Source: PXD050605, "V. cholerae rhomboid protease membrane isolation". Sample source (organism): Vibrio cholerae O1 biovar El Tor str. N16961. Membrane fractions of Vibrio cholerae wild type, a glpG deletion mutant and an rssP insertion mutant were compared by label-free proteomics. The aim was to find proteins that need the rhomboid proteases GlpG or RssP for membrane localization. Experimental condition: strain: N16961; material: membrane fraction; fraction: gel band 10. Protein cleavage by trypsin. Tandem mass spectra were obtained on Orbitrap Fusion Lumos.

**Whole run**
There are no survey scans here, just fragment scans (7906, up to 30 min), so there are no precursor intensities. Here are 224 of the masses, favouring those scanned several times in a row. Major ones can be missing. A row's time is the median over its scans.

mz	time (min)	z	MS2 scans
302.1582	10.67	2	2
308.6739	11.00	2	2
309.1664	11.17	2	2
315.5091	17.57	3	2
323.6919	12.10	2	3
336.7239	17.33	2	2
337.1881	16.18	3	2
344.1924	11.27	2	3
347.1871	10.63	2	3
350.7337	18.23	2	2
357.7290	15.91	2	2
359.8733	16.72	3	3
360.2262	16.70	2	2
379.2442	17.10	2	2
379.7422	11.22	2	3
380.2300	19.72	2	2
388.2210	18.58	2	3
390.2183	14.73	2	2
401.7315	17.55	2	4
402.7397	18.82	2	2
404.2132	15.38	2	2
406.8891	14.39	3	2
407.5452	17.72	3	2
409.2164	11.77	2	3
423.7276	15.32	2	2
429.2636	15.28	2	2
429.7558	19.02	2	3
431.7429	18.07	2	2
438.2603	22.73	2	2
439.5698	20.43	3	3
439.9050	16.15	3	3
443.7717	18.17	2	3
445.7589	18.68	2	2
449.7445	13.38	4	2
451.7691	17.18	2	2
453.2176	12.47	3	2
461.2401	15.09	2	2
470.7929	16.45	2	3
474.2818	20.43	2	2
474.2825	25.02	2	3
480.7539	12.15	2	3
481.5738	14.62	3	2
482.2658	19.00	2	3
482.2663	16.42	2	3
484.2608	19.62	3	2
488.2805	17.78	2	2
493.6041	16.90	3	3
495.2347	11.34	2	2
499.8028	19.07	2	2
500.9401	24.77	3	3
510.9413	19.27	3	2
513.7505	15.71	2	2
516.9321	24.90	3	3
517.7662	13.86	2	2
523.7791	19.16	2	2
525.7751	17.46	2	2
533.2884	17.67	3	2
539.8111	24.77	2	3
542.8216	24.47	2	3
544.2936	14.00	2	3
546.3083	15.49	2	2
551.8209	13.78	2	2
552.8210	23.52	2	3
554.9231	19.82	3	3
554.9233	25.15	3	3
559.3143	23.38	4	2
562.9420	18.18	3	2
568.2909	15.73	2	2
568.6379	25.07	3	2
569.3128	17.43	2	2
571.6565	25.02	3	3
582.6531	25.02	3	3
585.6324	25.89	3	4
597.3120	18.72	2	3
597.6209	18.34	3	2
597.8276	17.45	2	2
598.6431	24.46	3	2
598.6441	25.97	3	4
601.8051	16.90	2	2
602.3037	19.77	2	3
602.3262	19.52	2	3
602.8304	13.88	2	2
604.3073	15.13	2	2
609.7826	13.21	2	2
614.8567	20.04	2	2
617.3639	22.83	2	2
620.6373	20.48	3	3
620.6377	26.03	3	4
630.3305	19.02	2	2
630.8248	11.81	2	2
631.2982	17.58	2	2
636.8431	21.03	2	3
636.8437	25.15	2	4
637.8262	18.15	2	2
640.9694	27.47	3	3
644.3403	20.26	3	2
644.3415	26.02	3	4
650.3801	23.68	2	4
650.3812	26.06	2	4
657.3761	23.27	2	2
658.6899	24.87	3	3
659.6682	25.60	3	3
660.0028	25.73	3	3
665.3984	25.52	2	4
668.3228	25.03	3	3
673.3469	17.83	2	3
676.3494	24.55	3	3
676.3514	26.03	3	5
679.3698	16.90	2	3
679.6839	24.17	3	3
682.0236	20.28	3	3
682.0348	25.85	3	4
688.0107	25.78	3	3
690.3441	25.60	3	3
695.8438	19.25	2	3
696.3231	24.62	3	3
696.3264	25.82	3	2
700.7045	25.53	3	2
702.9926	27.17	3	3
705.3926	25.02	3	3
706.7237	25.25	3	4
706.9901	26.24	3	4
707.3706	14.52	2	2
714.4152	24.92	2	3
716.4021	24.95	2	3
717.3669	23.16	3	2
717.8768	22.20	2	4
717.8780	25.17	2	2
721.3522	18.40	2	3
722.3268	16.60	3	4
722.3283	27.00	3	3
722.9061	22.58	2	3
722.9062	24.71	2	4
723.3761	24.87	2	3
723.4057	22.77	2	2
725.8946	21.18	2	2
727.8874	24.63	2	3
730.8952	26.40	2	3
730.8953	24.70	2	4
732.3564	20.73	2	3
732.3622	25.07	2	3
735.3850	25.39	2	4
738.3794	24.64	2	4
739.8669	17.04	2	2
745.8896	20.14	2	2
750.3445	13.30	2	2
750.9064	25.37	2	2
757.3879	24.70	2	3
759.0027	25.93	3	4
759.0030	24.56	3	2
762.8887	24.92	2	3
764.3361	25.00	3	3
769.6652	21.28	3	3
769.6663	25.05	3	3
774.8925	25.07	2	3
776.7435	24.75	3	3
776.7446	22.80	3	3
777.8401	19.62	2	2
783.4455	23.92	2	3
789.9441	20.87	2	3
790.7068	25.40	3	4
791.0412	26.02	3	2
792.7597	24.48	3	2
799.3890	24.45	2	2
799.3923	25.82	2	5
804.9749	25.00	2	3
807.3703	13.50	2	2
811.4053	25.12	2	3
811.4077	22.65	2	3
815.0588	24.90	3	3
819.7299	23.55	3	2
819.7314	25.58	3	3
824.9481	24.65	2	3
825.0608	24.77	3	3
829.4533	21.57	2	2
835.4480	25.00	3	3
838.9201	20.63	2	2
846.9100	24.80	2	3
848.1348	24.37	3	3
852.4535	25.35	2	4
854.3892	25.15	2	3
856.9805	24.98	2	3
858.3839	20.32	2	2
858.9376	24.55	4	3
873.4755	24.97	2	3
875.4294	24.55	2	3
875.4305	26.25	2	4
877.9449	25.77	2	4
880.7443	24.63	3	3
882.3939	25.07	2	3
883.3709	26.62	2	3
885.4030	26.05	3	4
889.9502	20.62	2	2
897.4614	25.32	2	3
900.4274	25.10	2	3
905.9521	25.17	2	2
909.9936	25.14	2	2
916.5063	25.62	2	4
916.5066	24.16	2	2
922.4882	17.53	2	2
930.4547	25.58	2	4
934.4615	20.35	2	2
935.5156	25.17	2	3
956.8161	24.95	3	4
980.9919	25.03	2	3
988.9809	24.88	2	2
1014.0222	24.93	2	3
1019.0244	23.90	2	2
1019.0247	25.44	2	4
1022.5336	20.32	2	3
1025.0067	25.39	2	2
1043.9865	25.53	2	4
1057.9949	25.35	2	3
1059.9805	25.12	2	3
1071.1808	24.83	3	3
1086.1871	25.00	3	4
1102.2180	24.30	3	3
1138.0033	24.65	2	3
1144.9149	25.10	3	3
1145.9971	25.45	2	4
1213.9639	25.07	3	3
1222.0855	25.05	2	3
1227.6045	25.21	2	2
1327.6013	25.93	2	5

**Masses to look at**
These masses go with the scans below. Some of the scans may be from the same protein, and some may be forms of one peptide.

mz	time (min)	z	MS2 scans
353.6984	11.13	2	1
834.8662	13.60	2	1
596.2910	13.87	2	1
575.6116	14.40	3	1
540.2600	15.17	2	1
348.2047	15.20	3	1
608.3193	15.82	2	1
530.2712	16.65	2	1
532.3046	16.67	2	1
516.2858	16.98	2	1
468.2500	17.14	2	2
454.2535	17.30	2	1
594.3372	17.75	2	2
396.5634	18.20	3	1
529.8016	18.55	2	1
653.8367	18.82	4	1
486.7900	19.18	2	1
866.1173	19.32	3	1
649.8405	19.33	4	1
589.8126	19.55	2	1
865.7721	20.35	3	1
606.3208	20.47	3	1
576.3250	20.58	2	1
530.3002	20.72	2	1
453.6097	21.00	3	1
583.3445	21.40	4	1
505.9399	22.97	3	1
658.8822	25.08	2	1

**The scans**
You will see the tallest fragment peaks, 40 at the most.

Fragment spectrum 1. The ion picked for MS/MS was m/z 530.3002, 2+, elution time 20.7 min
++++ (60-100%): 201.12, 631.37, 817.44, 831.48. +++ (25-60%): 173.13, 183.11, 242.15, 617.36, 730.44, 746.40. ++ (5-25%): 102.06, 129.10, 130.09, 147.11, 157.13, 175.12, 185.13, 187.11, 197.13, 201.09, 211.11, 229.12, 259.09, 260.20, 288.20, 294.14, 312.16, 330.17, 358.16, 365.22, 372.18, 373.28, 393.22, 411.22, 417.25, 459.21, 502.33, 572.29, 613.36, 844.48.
Best hit: EVTVEEIIK
Estimated probability: 0.99
What each peak is:
m/z 631.37: y5
m/z 831.48: y7
m/z 201.12: a2
m/z 730.44: y6
m/z 312.16: b3-H2O
m/z 260.20: y2
m/z 502.33: y4
m/z 147.11: y1
m/z 229.12: b2
m/z 459.21: internal TVEE
m/z 211.11: b2-H2O
m/z 372.18: internal EEI
m/z 373.28: y3
m/z 613.36: y5-H2O
m/z 129.10: y1-H2O
m/z 259.09: internal EE
m/z 358.16: internal VEE
m/z 130.09: y1-NH3
m/z 411.22: b4-H2O
m/z 330.17: b3
m/z 102.06: a1

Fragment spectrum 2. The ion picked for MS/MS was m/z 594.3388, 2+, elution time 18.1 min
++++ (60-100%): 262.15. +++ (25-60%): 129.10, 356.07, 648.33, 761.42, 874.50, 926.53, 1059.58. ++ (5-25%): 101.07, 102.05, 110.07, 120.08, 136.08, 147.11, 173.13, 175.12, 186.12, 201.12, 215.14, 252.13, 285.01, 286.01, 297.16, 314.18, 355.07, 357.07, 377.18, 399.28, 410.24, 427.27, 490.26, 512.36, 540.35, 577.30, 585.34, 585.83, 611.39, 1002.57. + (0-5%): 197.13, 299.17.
Best hit: KGQLLASLDSR
Estimated probability: 0.99
What each peak is:
m/z 262.15: y2
m/z 1059.58: y10
m/z 761.42: y7
m/z 926.53: b9
m/z 648.33: y6
m/z 874.50: y8
m/z 577.30: y5
m/z 175.12: y1
m/z 427.27: b4
m/z 585.83: precursor-NH3(2+)
m/z 1002.57: y9
m/z 173.13: internal SL-CO
m/z 314.18: b3
m/z 540.35: b5
m/z 399.28: a4
m/z 186.12: b2
m/z 585.34: precursor-H2O(2+)
m/z 297.16: b3-NH3
m/z 410.24: b4-NH3
m/z 201.12: internal SL
m/z 512.36: a5
m/z 101.07: immonium Q
m/z 377.18: y3
m/z 611.39: b6
m/z 490.26: y4
m/z 299.17: internal GQL

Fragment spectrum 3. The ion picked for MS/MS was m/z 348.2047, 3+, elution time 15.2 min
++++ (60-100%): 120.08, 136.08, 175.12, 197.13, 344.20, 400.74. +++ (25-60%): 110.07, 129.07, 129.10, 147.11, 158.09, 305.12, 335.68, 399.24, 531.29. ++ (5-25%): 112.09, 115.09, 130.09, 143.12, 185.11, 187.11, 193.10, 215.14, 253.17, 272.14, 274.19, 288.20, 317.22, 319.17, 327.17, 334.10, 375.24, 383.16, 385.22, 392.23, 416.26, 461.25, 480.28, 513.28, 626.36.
Best hit: EILRDQLR
Estimated probability: 0.90
What each peak is:
m/z 400.74: y6(2+)
m/z 175.12: y1
m/z 344.20: y5(2+)
m/z 335.68: y5-NH3(2+)
m/z 531.29: y4
m/z 158.09: y1-NH3
m/z 399.24: y3-NH3
m/z 288.20: y2
m/z 416.26: y3
m/z 272.14: internal RD
m/z 215.14: a2
m/z 385.22: internal LRD
m/z 112.09: immonium R-NH3
m/z 392.23: y6-NH3(2+)
m/z 513.28: y4-H2O

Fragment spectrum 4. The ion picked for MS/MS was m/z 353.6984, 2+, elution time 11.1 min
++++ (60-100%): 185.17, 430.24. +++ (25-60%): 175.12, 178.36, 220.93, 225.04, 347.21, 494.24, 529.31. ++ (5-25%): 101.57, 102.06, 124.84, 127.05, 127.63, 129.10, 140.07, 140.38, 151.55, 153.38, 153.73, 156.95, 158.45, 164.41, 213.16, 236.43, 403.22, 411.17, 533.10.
Best hit: none found

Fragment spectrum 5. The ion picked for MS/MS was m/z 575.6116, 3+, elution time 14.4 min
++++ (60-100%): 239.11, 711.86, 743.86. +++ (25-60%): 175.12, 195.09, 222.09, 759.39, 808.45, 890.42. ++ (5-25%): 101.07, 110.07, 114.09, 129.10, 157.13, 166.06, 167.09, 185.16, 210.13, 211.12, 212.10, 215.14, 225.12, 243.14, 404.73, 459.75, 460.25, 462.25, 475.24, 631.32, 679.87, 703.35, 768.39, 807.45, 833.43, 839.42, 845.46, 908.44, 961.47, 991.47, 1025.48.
Best hit: THPNIHQDM(+15.99)TLM(+15.99)VR
Estimated probability: 0.60
Could also be: other, probability 0.40
What each peak is:
m/z 239.11: b2
m/z 711.86: y12-CH4SO(2+)
m/z 743.86: y12(2+)
m/z 175.12: y1
m/z 110.07: immonium H
m/z 101.07: immonium Q
m/z 1025.48: y8
m/z 961.47: y8-CH4SO
m/z 211.12: a2

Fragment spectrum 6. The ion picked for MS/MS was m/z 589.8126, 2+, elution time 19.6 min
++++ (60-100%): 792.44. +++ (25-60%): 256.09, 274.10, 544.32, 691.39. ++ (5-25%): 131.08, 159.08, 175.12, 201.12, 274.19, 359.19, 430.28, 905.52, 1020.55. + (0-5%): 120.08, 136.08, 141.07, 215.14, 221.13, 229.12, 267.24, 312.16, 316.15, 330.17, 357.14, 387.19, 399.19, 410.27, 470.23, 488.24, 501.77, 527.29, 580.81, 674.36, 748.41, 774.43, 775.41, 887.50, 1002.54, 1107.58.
Best hit: ASDLTFNGVVR
Estimated probability: 0.99
What each peak is:
m/z 792.44: y7
m/z 691.39: y6
m/z 274.10: b3
m/z 256.09: b3-H2O
m/z 544.32: y5
m/z 1020.55: y9
m/z 905.52: y8
m/z 430.28: y4
m/z 201.12: internal DL-CO
m/z 175.12: y1
m/z 359.19: a4
m/z 131.08: a2
m/z 159.08: b2
m/z 274.19: y2
m/z 887.50: y8-H2O
m/z 775.41: y7-NH3
m/z 141.07: b2-H2O
m/z 488.24: b5
m/z 501.77: y9-H2O(2+)
m/z 470.23: b5-H2O
m/z 229.12: internal DL
m/z 1107.58: y10
m/z 387.19: b4
m/z 674.36: y6-NH3
m/z 120.08: immonium F
m/z 215.14: internal LT
m/z 580.81: precursor-H2O(2+)
m/z 774.43: y7-H2O
m/z 312.16: internal DLT-H2O
m/z 527.29: y5-NH3
m/z 316.15: internal SDL
m/z 330.17: internal DLT
m/z 1002.54: y9-H2O

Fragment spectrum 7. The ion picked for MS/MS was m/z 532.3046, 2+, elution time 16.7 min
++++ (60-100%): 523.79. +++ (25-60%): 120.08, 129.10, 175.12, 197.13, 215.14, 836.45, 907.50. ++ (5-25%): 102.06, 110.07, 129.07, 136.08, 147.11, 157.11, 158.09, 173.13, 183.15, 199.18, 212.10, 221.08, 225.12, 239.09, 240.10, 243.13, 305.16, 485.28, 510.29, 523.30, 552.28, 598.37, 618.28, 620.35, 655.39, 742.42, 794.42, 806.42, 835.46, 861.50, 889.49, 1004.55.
Best hit: RLTNIGSFR
Estimated probability: 0.99
What each peak is:
m/z 523.79: precursor-NH3(2+)
m/z 197.13: internal LT-H2O
m/z 175.12: y1
m/z 907.50: y8
m/z 120.08: immonium F
m/z 215.14: internal LT
m/z 861.50: a8
m/z 523.30: precursor-H2O(2+)
m/z 742.42: b7
m/z 794.42: y7
m/z 889.49: b8
m/z 158.09: y1-NH3
m/z 305.16: y2-NH3
m/z 655.39: b6
m/z 157.11: y1-H2O
m/z 485.28: b4
m/z 598.37: b5

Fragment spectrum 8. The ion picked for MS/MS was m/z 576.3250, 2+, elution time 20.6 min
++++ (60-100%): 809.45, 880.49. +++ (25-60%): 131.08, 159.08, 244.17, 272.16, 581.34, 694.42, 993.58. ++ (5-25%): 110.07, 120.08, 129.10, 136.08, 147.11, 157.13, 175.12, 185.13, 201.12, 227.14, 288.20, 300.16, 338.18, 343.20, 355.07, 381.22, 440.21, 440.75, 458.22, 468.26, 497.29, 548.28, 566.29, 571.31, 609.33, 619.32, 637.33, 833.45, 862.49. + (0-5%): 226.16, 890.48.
Best hit: SALADLLSHPK
Estimated probability: 0.99
What each peak is:
m/z 880.49: y8
m/z 809.45: y7
m/z 272.16: b3
m/z 159.08: b2
m/z 244.17: y2
m/z 581.34: y5
m/z 993.58: y9
m/z 694.42: y6
m/z 131.08: a2
m/z 468.26: y4
m/z 497.29: y9(2+)
m/z 300.16: internal LAD
m/z 157.13: internal AL-CO
m/z 227.14: y2-NH3
m/z 185.13: internal AL
m/z 129.10: y1-H2O
m/z 110.07: immonium H
m/z 381.22: y3
m/z 458.22: b5
m/z 147.11: y1
m/z 343.20: b4
m/z 440.75: y8(2+)
m/z 338.18: internal LSH
m/z 571.31: b6
m/z 440.21: b5-H2O
m/z 201.12: internal LS
m/z 862.49: y8-H2O
m/z 890.48: b9-H2O
m/z 226.16: y2-H2O

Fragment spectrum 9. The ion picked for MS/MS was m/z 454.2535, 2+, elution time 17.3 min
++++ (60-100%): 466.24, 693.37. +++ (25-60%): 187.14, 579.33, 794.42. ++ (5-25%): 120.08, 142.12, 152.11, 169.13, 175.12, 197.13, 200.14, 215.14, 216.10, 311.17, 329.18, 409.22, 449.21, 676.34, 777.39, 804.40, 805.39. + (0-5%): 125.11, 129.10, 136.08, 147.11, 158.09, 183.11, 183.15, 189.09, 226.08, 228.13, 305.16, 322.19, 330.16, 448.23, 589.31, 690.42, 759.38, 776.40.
Against scan 7, the neutral mass is about 156.10 Da lighter. Recurring here: scan 7's y1 and y7. Moved by the same mass: scan 7's b4 to 329.18 (b3 here).
Best hit: LTNIGSFR
Estimated probability: 0.99
What each peak is:
m/z 693.37: y6
m/z 466.24: y4
m/z 794.42: y7
m/z 579.33: y5
m/z 187.14: a2
m/z 215.14: b2
m/z 200.14: internal NI-CO
m/z 311.17: b3-H2O
m/z 676.34: y6-NH3
m/z 175.12: y1
m/z 329.18: b3
m/z 197.13: b2-H2O
m/z 216.10: internal TN
m/z 777.39: y7-NH3
m/z 409.22: y3
m/z 449.21: y4-NH3
m/z 120.08: immonium F
m/z 305.16: y2-NH3
m/z 228.13: internal NI
m/z 776.40: y7-H2O
m/z 322.19: y2
m/z 448.23: y4-H2O
m/z 158.09: y1-NH3

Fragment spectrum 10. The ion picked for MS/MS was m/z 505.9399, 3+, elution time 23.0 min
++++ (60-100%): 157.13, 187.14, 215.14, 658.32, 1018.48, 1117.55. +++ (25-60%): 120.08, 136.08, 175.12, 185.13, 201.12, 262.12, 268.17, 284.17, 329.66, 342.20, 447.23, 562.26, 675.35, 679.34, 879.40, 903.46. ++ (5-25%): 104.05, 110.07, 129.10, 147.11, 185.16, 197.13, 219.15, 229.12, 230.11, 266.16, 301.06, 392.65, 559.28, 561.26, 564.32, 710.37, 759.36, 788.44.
Best hit: LATLVDDLLDYHK
Estimated probability: 0.99
What each peak is:
m/z 187.14: internal TL-CO
m/z 1018.48: y8
m/z 658.32: y5-NH3
m/z 157.13: a2
m/z 1117.55: y9
m/z 215.14: internal TL
m/z 562.26: y4
m/z 675.35: y5
m/z 185.13: b2
m/z 329.66: y5-NH3(2+)
m/z 447.23: y3
m/z 136.08: immonium Y
m/z 268.17: b3-H2O
m/z 903.46: y7
m/z 284.17: y2
m/z 342.20: internal DLL
m/z 201.12: internal DL-CO
m/z 788.44: y6
m/z 559.28: y9(2+)
m/z 147.11: y1
m/z 110.07: immonium H
m/z 129.10: y1-H2O
m/z 197.13: internal TL-H2O
m/z 266.16: y2-H2O
m/z 229.12: internal DL
m/z 710.37: b7-H2O

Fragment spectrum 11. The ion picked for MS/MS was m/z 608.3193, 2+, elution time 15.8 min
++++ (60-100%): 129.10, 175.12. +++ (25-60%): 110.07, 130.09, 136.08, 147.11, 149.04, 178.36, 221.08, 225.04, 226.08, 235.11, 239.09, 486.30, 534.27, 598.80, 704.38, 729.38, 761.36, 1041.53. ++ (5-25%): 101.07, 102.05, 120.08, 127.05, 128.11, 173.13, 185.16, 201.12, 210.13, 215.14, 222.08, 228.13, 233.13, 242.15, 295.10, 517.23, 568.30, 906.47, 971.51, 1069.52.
Best hit: RYVDIGTTYK
Estimated probability: 0.75
Could also be: other, probability 0.25
What each peak is:
m/z 129.10: y1-H2O
m/z 147.11: y1
m/z 136.08: immonium Y
m/z 534.27: b4
m/z 130.09: y1-NH3
m/z 1041.53: y9-H2O
m/z 704.38: b6
m/z 906.47: b8

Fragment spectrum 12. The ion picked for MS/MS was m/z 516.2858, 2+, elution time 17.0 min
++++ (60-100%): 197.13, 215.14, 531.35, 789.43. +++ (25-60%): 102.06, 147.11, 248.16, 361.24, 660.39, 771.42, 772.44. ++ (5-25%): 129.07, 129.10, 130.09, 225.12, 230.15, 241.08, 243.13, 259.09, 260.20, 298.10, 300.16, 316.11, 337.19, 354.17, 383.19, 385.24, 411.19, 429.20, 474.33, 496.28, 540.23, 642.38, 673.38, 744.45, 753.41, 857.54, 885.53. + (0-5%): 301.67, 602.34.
Best hit: EIEEGLITK
Estimated probability: 0.99
What each peak is:
m/z 215.14: a2
m/z 789.43: y7
m/z 531.35: y5
m/z 248.16: y2
m/z 660.39: y6
m/z 361.24: y3
m/z 771.42: y7-H2O
m/z 147.11: y1
m/z 102.06: a1
m/z 225.12: b2-H2O
m/z 241.08: internal EE-H2O
m/z 243.13: b2
m/z 259.09: internal EE
m/z 540.23: b5-H2O
m/z 129.10: y1-H2O
m/z 316.11: internal EEG
m/z 354.17: b3-H2O
m/z 642.38: y6-H2O
m/z 130.09: y1-NH3
m/z 429.20: internal IEEG
m/z 298.10: internal EEG-H2O
m/z 230.15: y2-H2O
m/z 474.33: y4
m/z 300.16: internal EGL
m/z 385.24: internal GLIT

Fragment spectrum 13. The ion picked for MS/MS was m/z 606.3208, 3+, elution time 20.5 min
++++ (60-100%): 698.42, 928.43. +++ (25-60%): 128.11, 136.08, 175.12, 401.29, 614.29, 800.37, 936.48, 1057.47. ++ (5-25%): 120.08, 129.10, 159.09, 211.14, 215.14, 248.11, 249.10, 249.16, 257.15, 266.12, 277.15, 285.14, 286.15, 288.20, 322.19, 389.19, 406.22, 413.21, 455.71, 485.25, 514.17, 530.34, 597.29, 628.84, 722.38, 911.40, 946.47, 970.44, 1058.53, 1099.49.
Best hit: QFVWVVNAQNQAEKR
Estimated probability: 0.60
Could also be: other, probability 0.40
What each peak is:
m/z 175.12: y1
m/z 120.08: immonium F
m/z 159.09: immonium W
m/z 1058.53: y9
m/z 628.84: y11(2+)

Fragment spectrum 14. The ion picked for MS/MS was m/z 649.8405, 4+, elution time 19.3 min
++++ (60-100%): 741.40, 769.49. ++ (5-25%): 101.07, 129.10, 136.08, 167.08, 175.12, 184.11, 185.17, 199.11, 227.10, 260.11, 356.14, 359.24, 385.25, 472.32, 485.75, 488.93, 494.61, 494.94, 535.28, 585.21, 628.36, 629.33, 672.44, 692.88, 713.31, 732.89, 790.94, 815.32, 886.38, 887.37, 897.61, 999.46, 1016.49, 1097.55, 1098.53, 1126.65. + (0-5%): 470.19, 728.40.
Best hit: QMQSGGKDALVPEENDKPTVIALR
Estimated probability: 0.99
What each peak is:
m/z 741.40: y13(2+)
m/z 769.49: y7
m/z 494.94: y13(3+) M+1
m/z 585.21: internal PEEND
m/z 494.61: y13(3+)
m/z 628.36: y11(2+)
m/z 886.38: b9-NH3
m/z 692.88: y12(2+)
m/z 999.46: b10-NH3
m/z 790.94: y14(2+)
m/z 732.89: y13-NH3(2+)
m/z 713.31: internal PEENDK
m/z 227.10: internal PE
m/z 175.12: y1
m/z 1016.49: b10
m/z 199.11: internal PT
m/z 472.32: y4
m/z 1098.53: b11-NH3
m/z 1097.55: b11-H2O
m/z 356.14: internal PEE
m/z 385.25: y7(2+)
m/z 101.07: a1
m/z 260.11: b2
m/z 359.24: y3
m/z 1126.65: y10
m/z 672.44: y6
m/z 470.19: internal PEEN

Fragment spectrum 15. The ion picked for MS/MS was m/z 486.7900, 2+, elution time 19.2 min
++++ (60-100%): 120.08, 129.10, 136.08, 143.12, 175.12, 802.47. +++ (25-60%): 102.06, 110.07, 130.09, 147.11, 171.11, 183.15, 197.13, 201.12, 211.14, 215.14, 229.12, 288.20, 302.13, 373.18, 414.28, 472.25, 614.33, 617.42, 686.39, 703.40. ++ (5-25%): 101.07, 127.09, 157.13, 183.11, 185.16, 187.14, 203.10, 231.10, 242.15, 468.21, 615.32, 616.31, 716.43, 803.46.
Best hit: AVVDLALSGK
Estimated probability: 0.90
What each peak is:
m/z 129.10: y1-H2O
m/z 143.12: a2
m/z 802.47: y8
m/z 147.11: y1
m/z 171.11: b2
m/z 703.40: y7
m/z 130.09: y1-NH3

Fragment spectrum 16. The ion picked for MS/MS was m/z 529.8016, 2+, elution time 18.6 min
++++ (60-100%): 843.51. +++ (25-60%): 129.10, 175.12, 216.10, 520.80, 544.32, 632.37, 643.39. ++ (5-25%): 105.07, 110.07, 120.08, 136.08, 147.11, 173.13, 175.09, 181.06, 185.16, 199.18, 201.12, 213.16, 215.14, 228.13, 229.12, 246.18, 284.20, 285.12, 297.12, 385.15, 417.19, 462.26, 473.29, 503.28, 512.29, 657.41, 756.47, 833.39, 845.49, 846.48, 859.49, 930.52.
Best hit: QGAGLGLSISR
Estimated probability: 0.90
Could also be: SQSLINQLR, probability 0.10
What each peak is under the best match:
m/z 175.12: y1
m/z 520.80: precursor-H2O(2+)
m/z 632.37: y6
m/z 297.12: b4-NH3
m/z 930.52: y10
m/z 462.26: y4

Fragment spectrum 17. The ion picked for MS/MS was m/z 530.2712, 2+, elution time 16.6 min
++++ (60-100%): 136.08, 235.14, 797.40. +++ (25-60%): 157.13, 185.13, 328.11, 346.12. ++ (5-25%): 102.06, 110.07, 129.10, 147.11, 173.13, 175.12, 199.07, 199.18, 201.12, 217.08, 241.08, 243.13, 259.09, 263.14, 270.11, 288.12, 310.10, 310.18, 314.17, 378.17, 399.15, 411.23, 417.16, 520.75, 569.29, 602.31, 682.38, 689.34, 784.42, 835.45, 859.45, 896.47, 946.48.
Best hit: YVDIGTTYK
Estimated probability: 0.99
What each peak is:
m/z 235.14: a2
m/z 136.08: immonium Y
m/z 797.40: y7
m/z 569.29: y5
m/z 682.38: y6
m/z 263.14: b2
m/z 896.47: y8
m/z 378.17: b3
m/z 147.11: y1
m/z 129.10: y1-H2O
m/z 310.18: y2
m/z 411.23: y3

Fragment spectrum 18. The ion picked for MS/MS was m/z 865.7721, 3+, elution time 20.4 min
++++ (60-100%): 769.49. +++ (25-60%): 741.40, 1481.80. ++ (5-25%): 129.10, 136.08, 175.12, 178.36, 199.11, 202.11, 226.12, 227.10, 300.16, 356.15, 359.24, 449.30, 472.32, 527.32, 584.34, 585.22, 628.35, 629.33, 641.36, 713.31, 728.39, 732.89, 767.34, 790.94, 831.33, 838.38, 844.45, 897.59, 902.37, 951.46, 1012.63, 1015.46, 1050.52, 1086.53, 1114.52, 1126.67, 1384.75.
Compared with scan 14, this peptide measures about 1.04 Da lighter. The peaks in common include scan 14's y1, y3, y4, y7, y10, y11(2+), y13(2+) and y14(2+). Moved by the same mass: that scan's b10 to 1015.46.
Best hit: (-17.03)-QM(+15.99)QSGGKDALVPEENDKPTVIALR
Estimated probability: 0.99
What each peak is:
m/z 769.49: y7
m/z 741.40: y13(2+)
m/z 1481.80: y13
m/z 897.59: y8
m/z 713.31: internal PEENDK
m/z 175.12: y1
m/z 902.37: b9
m/z 585.22: internal PEEND
m/z 1114.52: b11
m/z 227.10: internal PE
m/z 844.45: precursor-CH4SO(3+)
m/z 1126.67: y10
m/z 356.15: internal PEE
m/z 1015.46: b10
m/z 831.33: b8
m/z 1050.52: b11-CH4SO
m/z 628.35: y11(2+)
m/z 199.11: internal PT
m/z 732.89: y13-NH3(2+)
m/z 1012.63: y9
m/z 951.46: b10-CH4SO
m/z 300.16: internal DAL
m/z 472.32: y4
m/z 449.30: y8(2+)
m/z 1384.75: y12
m/z 790.94: y14(2+)
m/z 359.24: y3
m/z 767.34: b8-CH4SO
m/z 838.38: b9-CH4SO
m/z 1086.53: a11

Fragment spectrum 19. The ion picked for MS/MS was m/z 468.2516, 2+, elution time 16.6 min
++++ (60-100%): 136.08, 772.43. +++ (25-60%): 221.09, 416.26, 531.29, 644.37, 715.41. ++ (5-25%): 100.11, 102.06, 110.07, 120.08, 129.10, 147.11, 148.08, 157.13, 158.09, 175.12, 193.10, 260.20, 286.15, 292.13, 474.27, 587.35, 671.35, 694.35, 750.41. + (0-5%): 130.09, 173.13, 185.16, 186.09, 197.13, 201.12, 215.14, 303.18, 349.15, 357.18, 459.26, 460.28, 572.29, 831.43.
Best hit: YGALDIQR
Estimated probability: 0.99
What each peak is:
m/z 136.08: immonium Y
m/z 772.43: y7
m/z 221.09: b2
m/z 531.29: y4
m/z 644.37: y5
m/z 715.41: y6
m/z 416.26: y3
m/z 292.13: b3
m/z 175.12: y1
m/z 193.10: a2
m/z 158.09: y1-NH3
m/z 286.15: y2-NH3
m/z 303.18: y2
m/z 357.18: internal DIQ

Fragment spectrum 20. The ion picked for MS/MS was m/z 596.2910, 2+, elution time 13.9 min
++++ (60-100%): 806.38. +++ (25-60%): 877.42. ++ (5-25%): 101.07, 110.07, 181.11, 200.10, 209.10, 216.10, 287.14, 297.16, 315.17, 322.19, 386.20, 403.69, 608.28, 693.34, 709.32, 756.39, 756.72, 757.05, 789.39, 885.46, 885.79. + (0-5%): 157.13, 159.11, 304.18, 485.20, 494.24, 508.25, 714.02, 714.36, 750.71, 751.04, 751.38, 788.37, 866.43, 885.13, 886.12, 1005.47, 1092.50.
Best hit: VSQAPTGNDFR
Estimated probability: 0.99
What each peak is:
m/z 806.38: y7
m/z 877.42: y8
m/z 322.19: y2
m/z 101.07: immonium Q
m/z 403.69: y7(2+)
m/z 297.16: b3-H2O
m/z 287.14: internal SQA
m/z 386.20: b4
m/z 315.17: b3
m/z 216.10: internal SQ
m/z 200.10: internal QA
m/z 709.32: y6
m/z 608.28: y5
m/z 494.24: y9-H2O(2+)
m/z 1005.47: y9
m/z 788.37: y7-H2O
m/z 1092.50: y10
m/z 304.18: y2-H2O
m/z 159.11: a2
m/z 485.20: internal PTGND

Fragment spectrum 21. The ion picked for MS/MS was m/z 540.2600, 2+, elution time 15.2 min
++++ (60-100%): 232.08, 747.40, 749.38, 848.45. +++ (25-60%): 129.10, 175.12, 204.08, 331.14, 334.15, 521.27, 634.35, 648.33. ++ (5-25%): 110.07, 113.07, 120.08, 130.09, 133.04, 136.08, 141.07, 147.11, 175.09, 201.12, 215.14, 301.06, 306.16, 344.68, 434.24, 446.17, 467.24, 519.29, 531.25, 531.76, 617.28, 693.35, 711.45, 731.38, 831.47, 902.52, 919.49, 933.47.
Best hit: C(+57.02)AVDLSSATR
Estimated probability: 0.99
What each peak is:
m/z 749.38: y7
m/z 848.45: y8
m/z 232.08: b2
m/z 204.08: a2
m/z 521.27: y5
m/z 634.35: y6
m/z 331.14: b3
m/z 175.12: y1
m/z 531.25: precursor-H2O(2+)
m/z 434.24: y4
m/z 919.49: y9
m/z 446.17: b4
m/z 133.04: a1
m/z 201.12: internal LS
m/z 731.38: y7-H2O
Probably mixed in: FWVESEKR/2 at m/z 540.78, with b2 334.15, y4 519.29, y5 648.33, y6 747.40, y7 933.47

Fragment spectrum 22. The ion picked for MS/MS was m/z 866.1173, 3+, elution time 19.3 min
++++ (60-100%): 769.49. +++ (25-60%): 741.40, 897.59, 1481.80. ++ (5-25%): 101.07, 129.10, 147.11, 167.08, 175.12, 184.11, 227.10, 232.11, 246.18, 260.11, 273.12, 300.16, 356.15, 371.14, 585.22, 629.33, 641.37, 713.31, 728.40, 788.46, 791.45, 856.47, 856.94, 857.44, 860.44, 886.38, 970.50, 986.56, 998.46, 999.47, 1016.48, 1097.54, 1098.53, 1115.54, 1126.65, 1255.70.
The same neutral mass as scan 14, at another charge and at about the same time. Shared peaks include scan 14's b2, b10, y1, y7, y10 and y13(2+).
Best hit: QMQSGGKDALVPEENDKPTVIALR
Estimated probability: 0.90
What each peak is:
m/z 769.49: y7
m/z 1481.80: y13
m/z 741.40: y13(2+)
m/z 897.59: y8
m/z 1098.53: b11-NH3
m/z 175.12: y1
m/z 585.22: internal PEEND
m/z 713.31: internal PEENDK
m/z 227.10: internal PE
m/z 1097.54: b11-H2O
m/z 860.44: precursor-NH3(3+)
m/z 1126.65: y10
m/z 356.15: internal PEE
m/z 1115.54: b11
m/z 101.07: a1
m/z 300.16: internal DAL
m/z 999.47: b10-NH3
m/z 1255.70: y11
m/z 232.11: a2
m/z 371.14: b3-NH3
m/z 1016.48: b10
m/z 886.38: b9-NH3
m/z 260.11: b2
m/z 998.46: b10-H2O

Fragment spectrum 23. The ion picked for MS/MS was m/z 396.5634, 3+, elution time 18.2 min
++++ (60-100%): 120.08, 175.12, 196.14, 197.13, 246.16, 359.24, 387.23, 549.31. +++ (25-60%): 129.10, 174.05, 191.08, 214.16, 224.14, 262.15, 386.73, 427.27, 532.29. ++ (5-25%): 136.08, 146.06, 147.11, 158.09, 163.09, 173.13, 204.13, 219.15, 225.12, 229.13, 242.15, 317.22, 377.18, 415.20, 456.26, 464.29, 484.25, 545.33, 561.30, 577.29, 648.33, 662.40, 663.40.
Same neutral mass as scan 2, at another charge and at about the same time. Recurring here: that scan's b4, y1, y2, y3, y5 and y6.
Best hit: KGQLLASLDSR
Estimated probability: 0.99
What each peak is:
m/z 175.12: y1
m/z 262.15: y2
m/z 427.27: b4
m/z 577.29: y5
m/z 377.18: y3
m/z 648.33: y6
m/z 158.09: y1-NH3

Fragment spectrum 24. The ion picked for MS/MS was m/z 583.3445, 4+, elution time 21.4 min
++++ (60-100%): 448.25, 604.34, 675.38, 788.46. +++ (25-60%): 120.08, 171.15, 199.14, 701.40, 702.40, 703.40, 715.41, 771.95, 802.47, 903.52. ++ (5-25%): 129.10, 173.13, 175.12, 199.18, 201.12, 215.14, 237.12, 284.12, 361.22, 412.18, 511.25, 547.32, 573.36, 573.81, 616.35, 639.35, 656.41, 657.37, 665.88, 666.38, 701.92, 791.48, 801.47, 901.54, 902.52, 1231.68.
Best hit: VVITQHLKPGEQVIIAGVSSVR
Estimated probability: 0.99
What each peak is:
m/z 604.34: y6
m/z 675.38: y7
m/z 448.25: y4
m/z 788.46: y8
m/z 715.41: b13(2+)
m/z 171.15: a2
m/z 199.14: b2
m/z 771.95: b14(2+)
m/z 666.38: b12(2+) M+1
m/z 665.88: b12(2+)
m/z 175.12: y1
m/z 547.32: y5
m/z 791.48: b7
m/z 361.22: y3
m/z 412.18: internal PGEQ
m/z 511.25: internal PGEQV
m/z 901.54: y9
m/z 657.37: y7-H2O
m/z 284.12: internal PGE
m/z 215.14: internal IT

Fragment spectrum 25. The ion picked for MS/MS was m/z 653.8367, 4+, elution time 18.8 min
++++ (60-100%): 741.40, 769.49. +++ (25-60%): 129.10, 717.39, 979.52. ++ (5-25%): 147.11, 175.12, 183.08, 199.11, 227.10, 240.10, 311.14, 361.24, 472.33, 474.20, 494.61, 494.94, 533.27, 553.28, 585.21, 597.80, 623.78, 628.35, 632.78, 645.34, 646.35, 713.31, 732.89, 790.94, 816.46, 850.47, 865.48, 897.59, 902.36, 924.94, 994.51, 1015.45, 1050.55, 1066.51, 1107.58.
Against scan 14, this peptide measures about 15.98 Da heavier. Recurring here: that scan's y1, y4, y7, y11(2+), y13(2+), y13(3+) and y14(2+).
Best hit: QM(+15.99)QSGGKDALVPEENDKPTVIALR
Estimated probability: 0.90
What each peak is:
m/z 741.40: y13(2+)
m/z 769.49: y7
m/z 494.94: y13(3+) M+1
m/z 585.21: internal PEEND
m/z 902.36: b9-NH3
m/z 628.35: y11(2+)
m/z 494.61: y13(3+)
m/z 175.12: y1
m/z 1015.45: b10-NH3
m/z 897.59: y8
m/z 790.94: y14(2+)
m/z 713.31: internal PEENDK
m/z 732.89: y13-NH3(2+)
m/z 472.33: y4

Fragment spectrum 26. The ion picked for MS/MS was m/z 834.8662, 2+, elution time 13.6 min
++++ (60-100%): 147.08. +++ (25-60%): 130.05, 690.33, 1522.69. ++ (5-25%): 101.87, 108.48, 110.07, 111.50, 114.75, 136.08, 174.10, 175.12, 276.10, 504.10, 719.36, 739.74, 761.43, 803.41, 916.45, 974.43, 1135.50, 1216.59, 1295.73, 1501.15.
Best hit: EGM(+15.99)TVRPYTDNNGAQ
Estimated probability: 0.60
Could also be: other, probability 0.40
What each peak is:
m/z 147.08: y1
m/z 130.05: y1-NH3
m/z 690.33: b6
m/z 1135.50: y10
m/z 1216.59: y11-H2O
m/z 136.08: immonium Y

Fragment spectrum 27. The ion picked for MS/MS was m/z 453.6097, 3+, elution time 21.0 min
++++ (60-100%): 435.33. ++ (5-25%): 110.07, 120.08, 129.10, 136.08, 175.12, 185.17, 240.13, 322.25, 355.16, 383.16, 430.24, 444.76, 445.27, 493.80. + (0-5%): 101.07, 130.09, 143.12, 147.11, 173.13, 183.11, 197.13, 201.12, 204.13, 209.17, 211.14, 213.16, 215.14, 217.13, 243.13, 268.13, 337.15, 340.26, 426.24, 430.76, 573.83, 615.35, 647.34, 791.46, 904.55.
Best hit: LVLELSHHLLGK
Estimated probability: 0.90
What each peak is:
m/z 185.17: a2
m/z 129.10: y1-H2O
m/z 110.07: immonium H
m/z 204.13: y2
m/z 573.83: y10(2+)
m/z 213.16: b2
m/z 147.11: y1
m/z 791.46: y7
m/z 130.09: y1-NH3
m/z 904.55: y8

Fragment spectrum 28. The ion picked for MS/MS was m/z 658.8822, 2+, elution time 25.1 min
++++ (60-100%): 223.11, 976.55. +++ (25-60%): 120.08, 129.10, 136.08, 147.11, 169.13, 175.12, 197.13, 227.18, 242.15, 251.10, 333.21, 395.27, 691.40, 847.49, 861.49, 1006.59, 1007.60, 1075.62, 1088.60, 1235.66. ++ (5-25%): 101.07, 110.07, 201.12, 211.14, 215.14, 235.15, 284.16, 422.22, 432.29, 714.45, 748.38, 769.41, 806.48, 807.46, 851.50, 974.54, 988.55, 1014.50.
Best hit: AGLVDFAEILLR
Estimated probability: 0.90
What each peak is:
m/z 976.55: y8
m/z 242.15: b3
m/z 120.08: immonium F
m/z 1075.62: y9
m/z 175.12: y1
m/z 714.45: y6
m/z 101.07: a2
Probably mixed in: KDELPSVMGGLGVAVVSTSK/3 at m/z 658.69, with y1 147.11, y4 422.22, y7 691.40, b7 769.41, y9 847.49, b10 1014.50

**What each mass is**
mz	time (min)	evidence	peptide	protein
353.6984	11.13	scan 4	not assigned	-
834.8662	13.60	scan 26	EGM(+15.99)TVRPYTDNNGAQ (uncertain)	Periplasmic linker protein, putative (Q9KR86), if the peptide is right
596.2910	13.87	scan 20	VSQAPTGNDFR	Mechanosensing system component YbdG (Q9KV91)
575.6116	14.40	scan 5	THPNIHQDM(+15.99)TLM(+15.99)VR (uncertain)	Mechanosensing system component YbdG (Q9KV91), if the peptide is right
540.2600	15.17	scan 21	C(+57.02)AVDLSSATR	histidine kinase (Q9KUA1)
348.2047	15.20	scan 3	EILRDQLR	-
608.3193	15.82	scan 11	RYVDIGTTYK (uncertain)	Periplasmic linker protein, putative (Q9KR86), if the peptide is right
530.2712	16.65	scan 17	YVDIGTTYK	Periplasmic linker protein, putative (Q9KR86)
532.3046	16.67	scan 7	RLTNIGSFR	Mechanosensing system component YbdG (Q9KV91)
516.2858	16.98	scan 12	EIEEGLITK	rpoZ
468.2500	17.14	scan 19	YGALDIQR	histidine kinase (Q9KUA1)
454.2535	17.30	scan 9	LTNIGSFR	Mechanosensing system component YbdG (Q9KV91)
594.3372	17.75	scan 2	KGQLLASLDSR	Periplasmic linker protein, putative (Q9KR86)
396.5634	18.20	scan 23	KGQLLASLDSR	Periplasmic linker protein, putative (Q9KR86)
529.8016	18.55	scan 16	QGAGLGLSISR	histidine kinase (Q9KUA1)
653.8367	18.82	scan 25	QM(+15.99)QSGGKDALVPEENDKPTVIALR	rpoZ
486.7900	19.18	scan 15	AVVDLALSGK	histidine kinase (Q9KUA1)
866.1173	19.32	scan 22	QMQSGGKDALVPEENDKPTVIALR	rpoZ
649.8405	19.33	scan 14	QMQSGGKDALVPEENDKPTVIALR	rpoZ
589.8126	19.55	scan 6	ASDLTFNGVVR	Periplasmic linker protein, putative (Q9KR86)
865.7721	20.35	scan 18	(-17.03)-QM(+15.99)QSGGKDALVPEENDKPTVIALR	rpoZ
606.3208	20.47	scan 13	QFVWVVNAQNQAEKR (uncertain)	Periplasmic linker protein, putative (Q9KR86), if the peptide is right
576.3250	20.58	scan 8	SALADLLSHPK	Uncharacterized protein (Q9KSV6)
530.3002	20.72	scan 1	EVTVEEIIK	Pyruvate formate-lyase-activating enzyme (Q9KQX8)
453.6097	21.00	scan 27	LVLELSHHLLGK	histidine kinase (Q9KUA1)
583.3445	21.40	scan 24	VVITQHLKPGEQVIIAGVSSVR	Periplasmic linker protein, putative (Q9KR86)
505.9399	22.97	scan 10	LATLVDDLLDYHK	histidine kinase (Q9KUA1)
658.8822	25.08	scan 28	AGLVDFAEILLR	DNA 3'-5' helicase (Q9KVF6)

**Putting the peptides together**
- Scans 2, 6, 17, 23 and 24: 4 peptides of Periplasmic linker protein, putative (VC_1756, Q9KR86). These scans cover residues 55-65, 93-103, 317-325 and 328-349 of its 364 residues. Scans 11, 13 and 26 may belong here too.
- Scans 7, 9 and 20: 3 peptides of Mechanosensing system component YbdG (VC_0265, Q9KV91). These scans cover residues 321-329 and 398-408 of its 412 residues. Scan 5 may belong here too.
- Scans 10, 15, 16, 19, 21 and 27: 6 peptides of histidine kinase (VC_0622, Q9KUA1). These scans cover residues 346-355, 559-571, 574-603 and 692-702 of its 1177 residues.
- Scans 12, 14, 18, 22 and 25: 2 peptides of DNA-directed RNA polymerase subunit omega (rpoZ, Q9KNM3). These scans cover residues 29-61 of its 90 residues.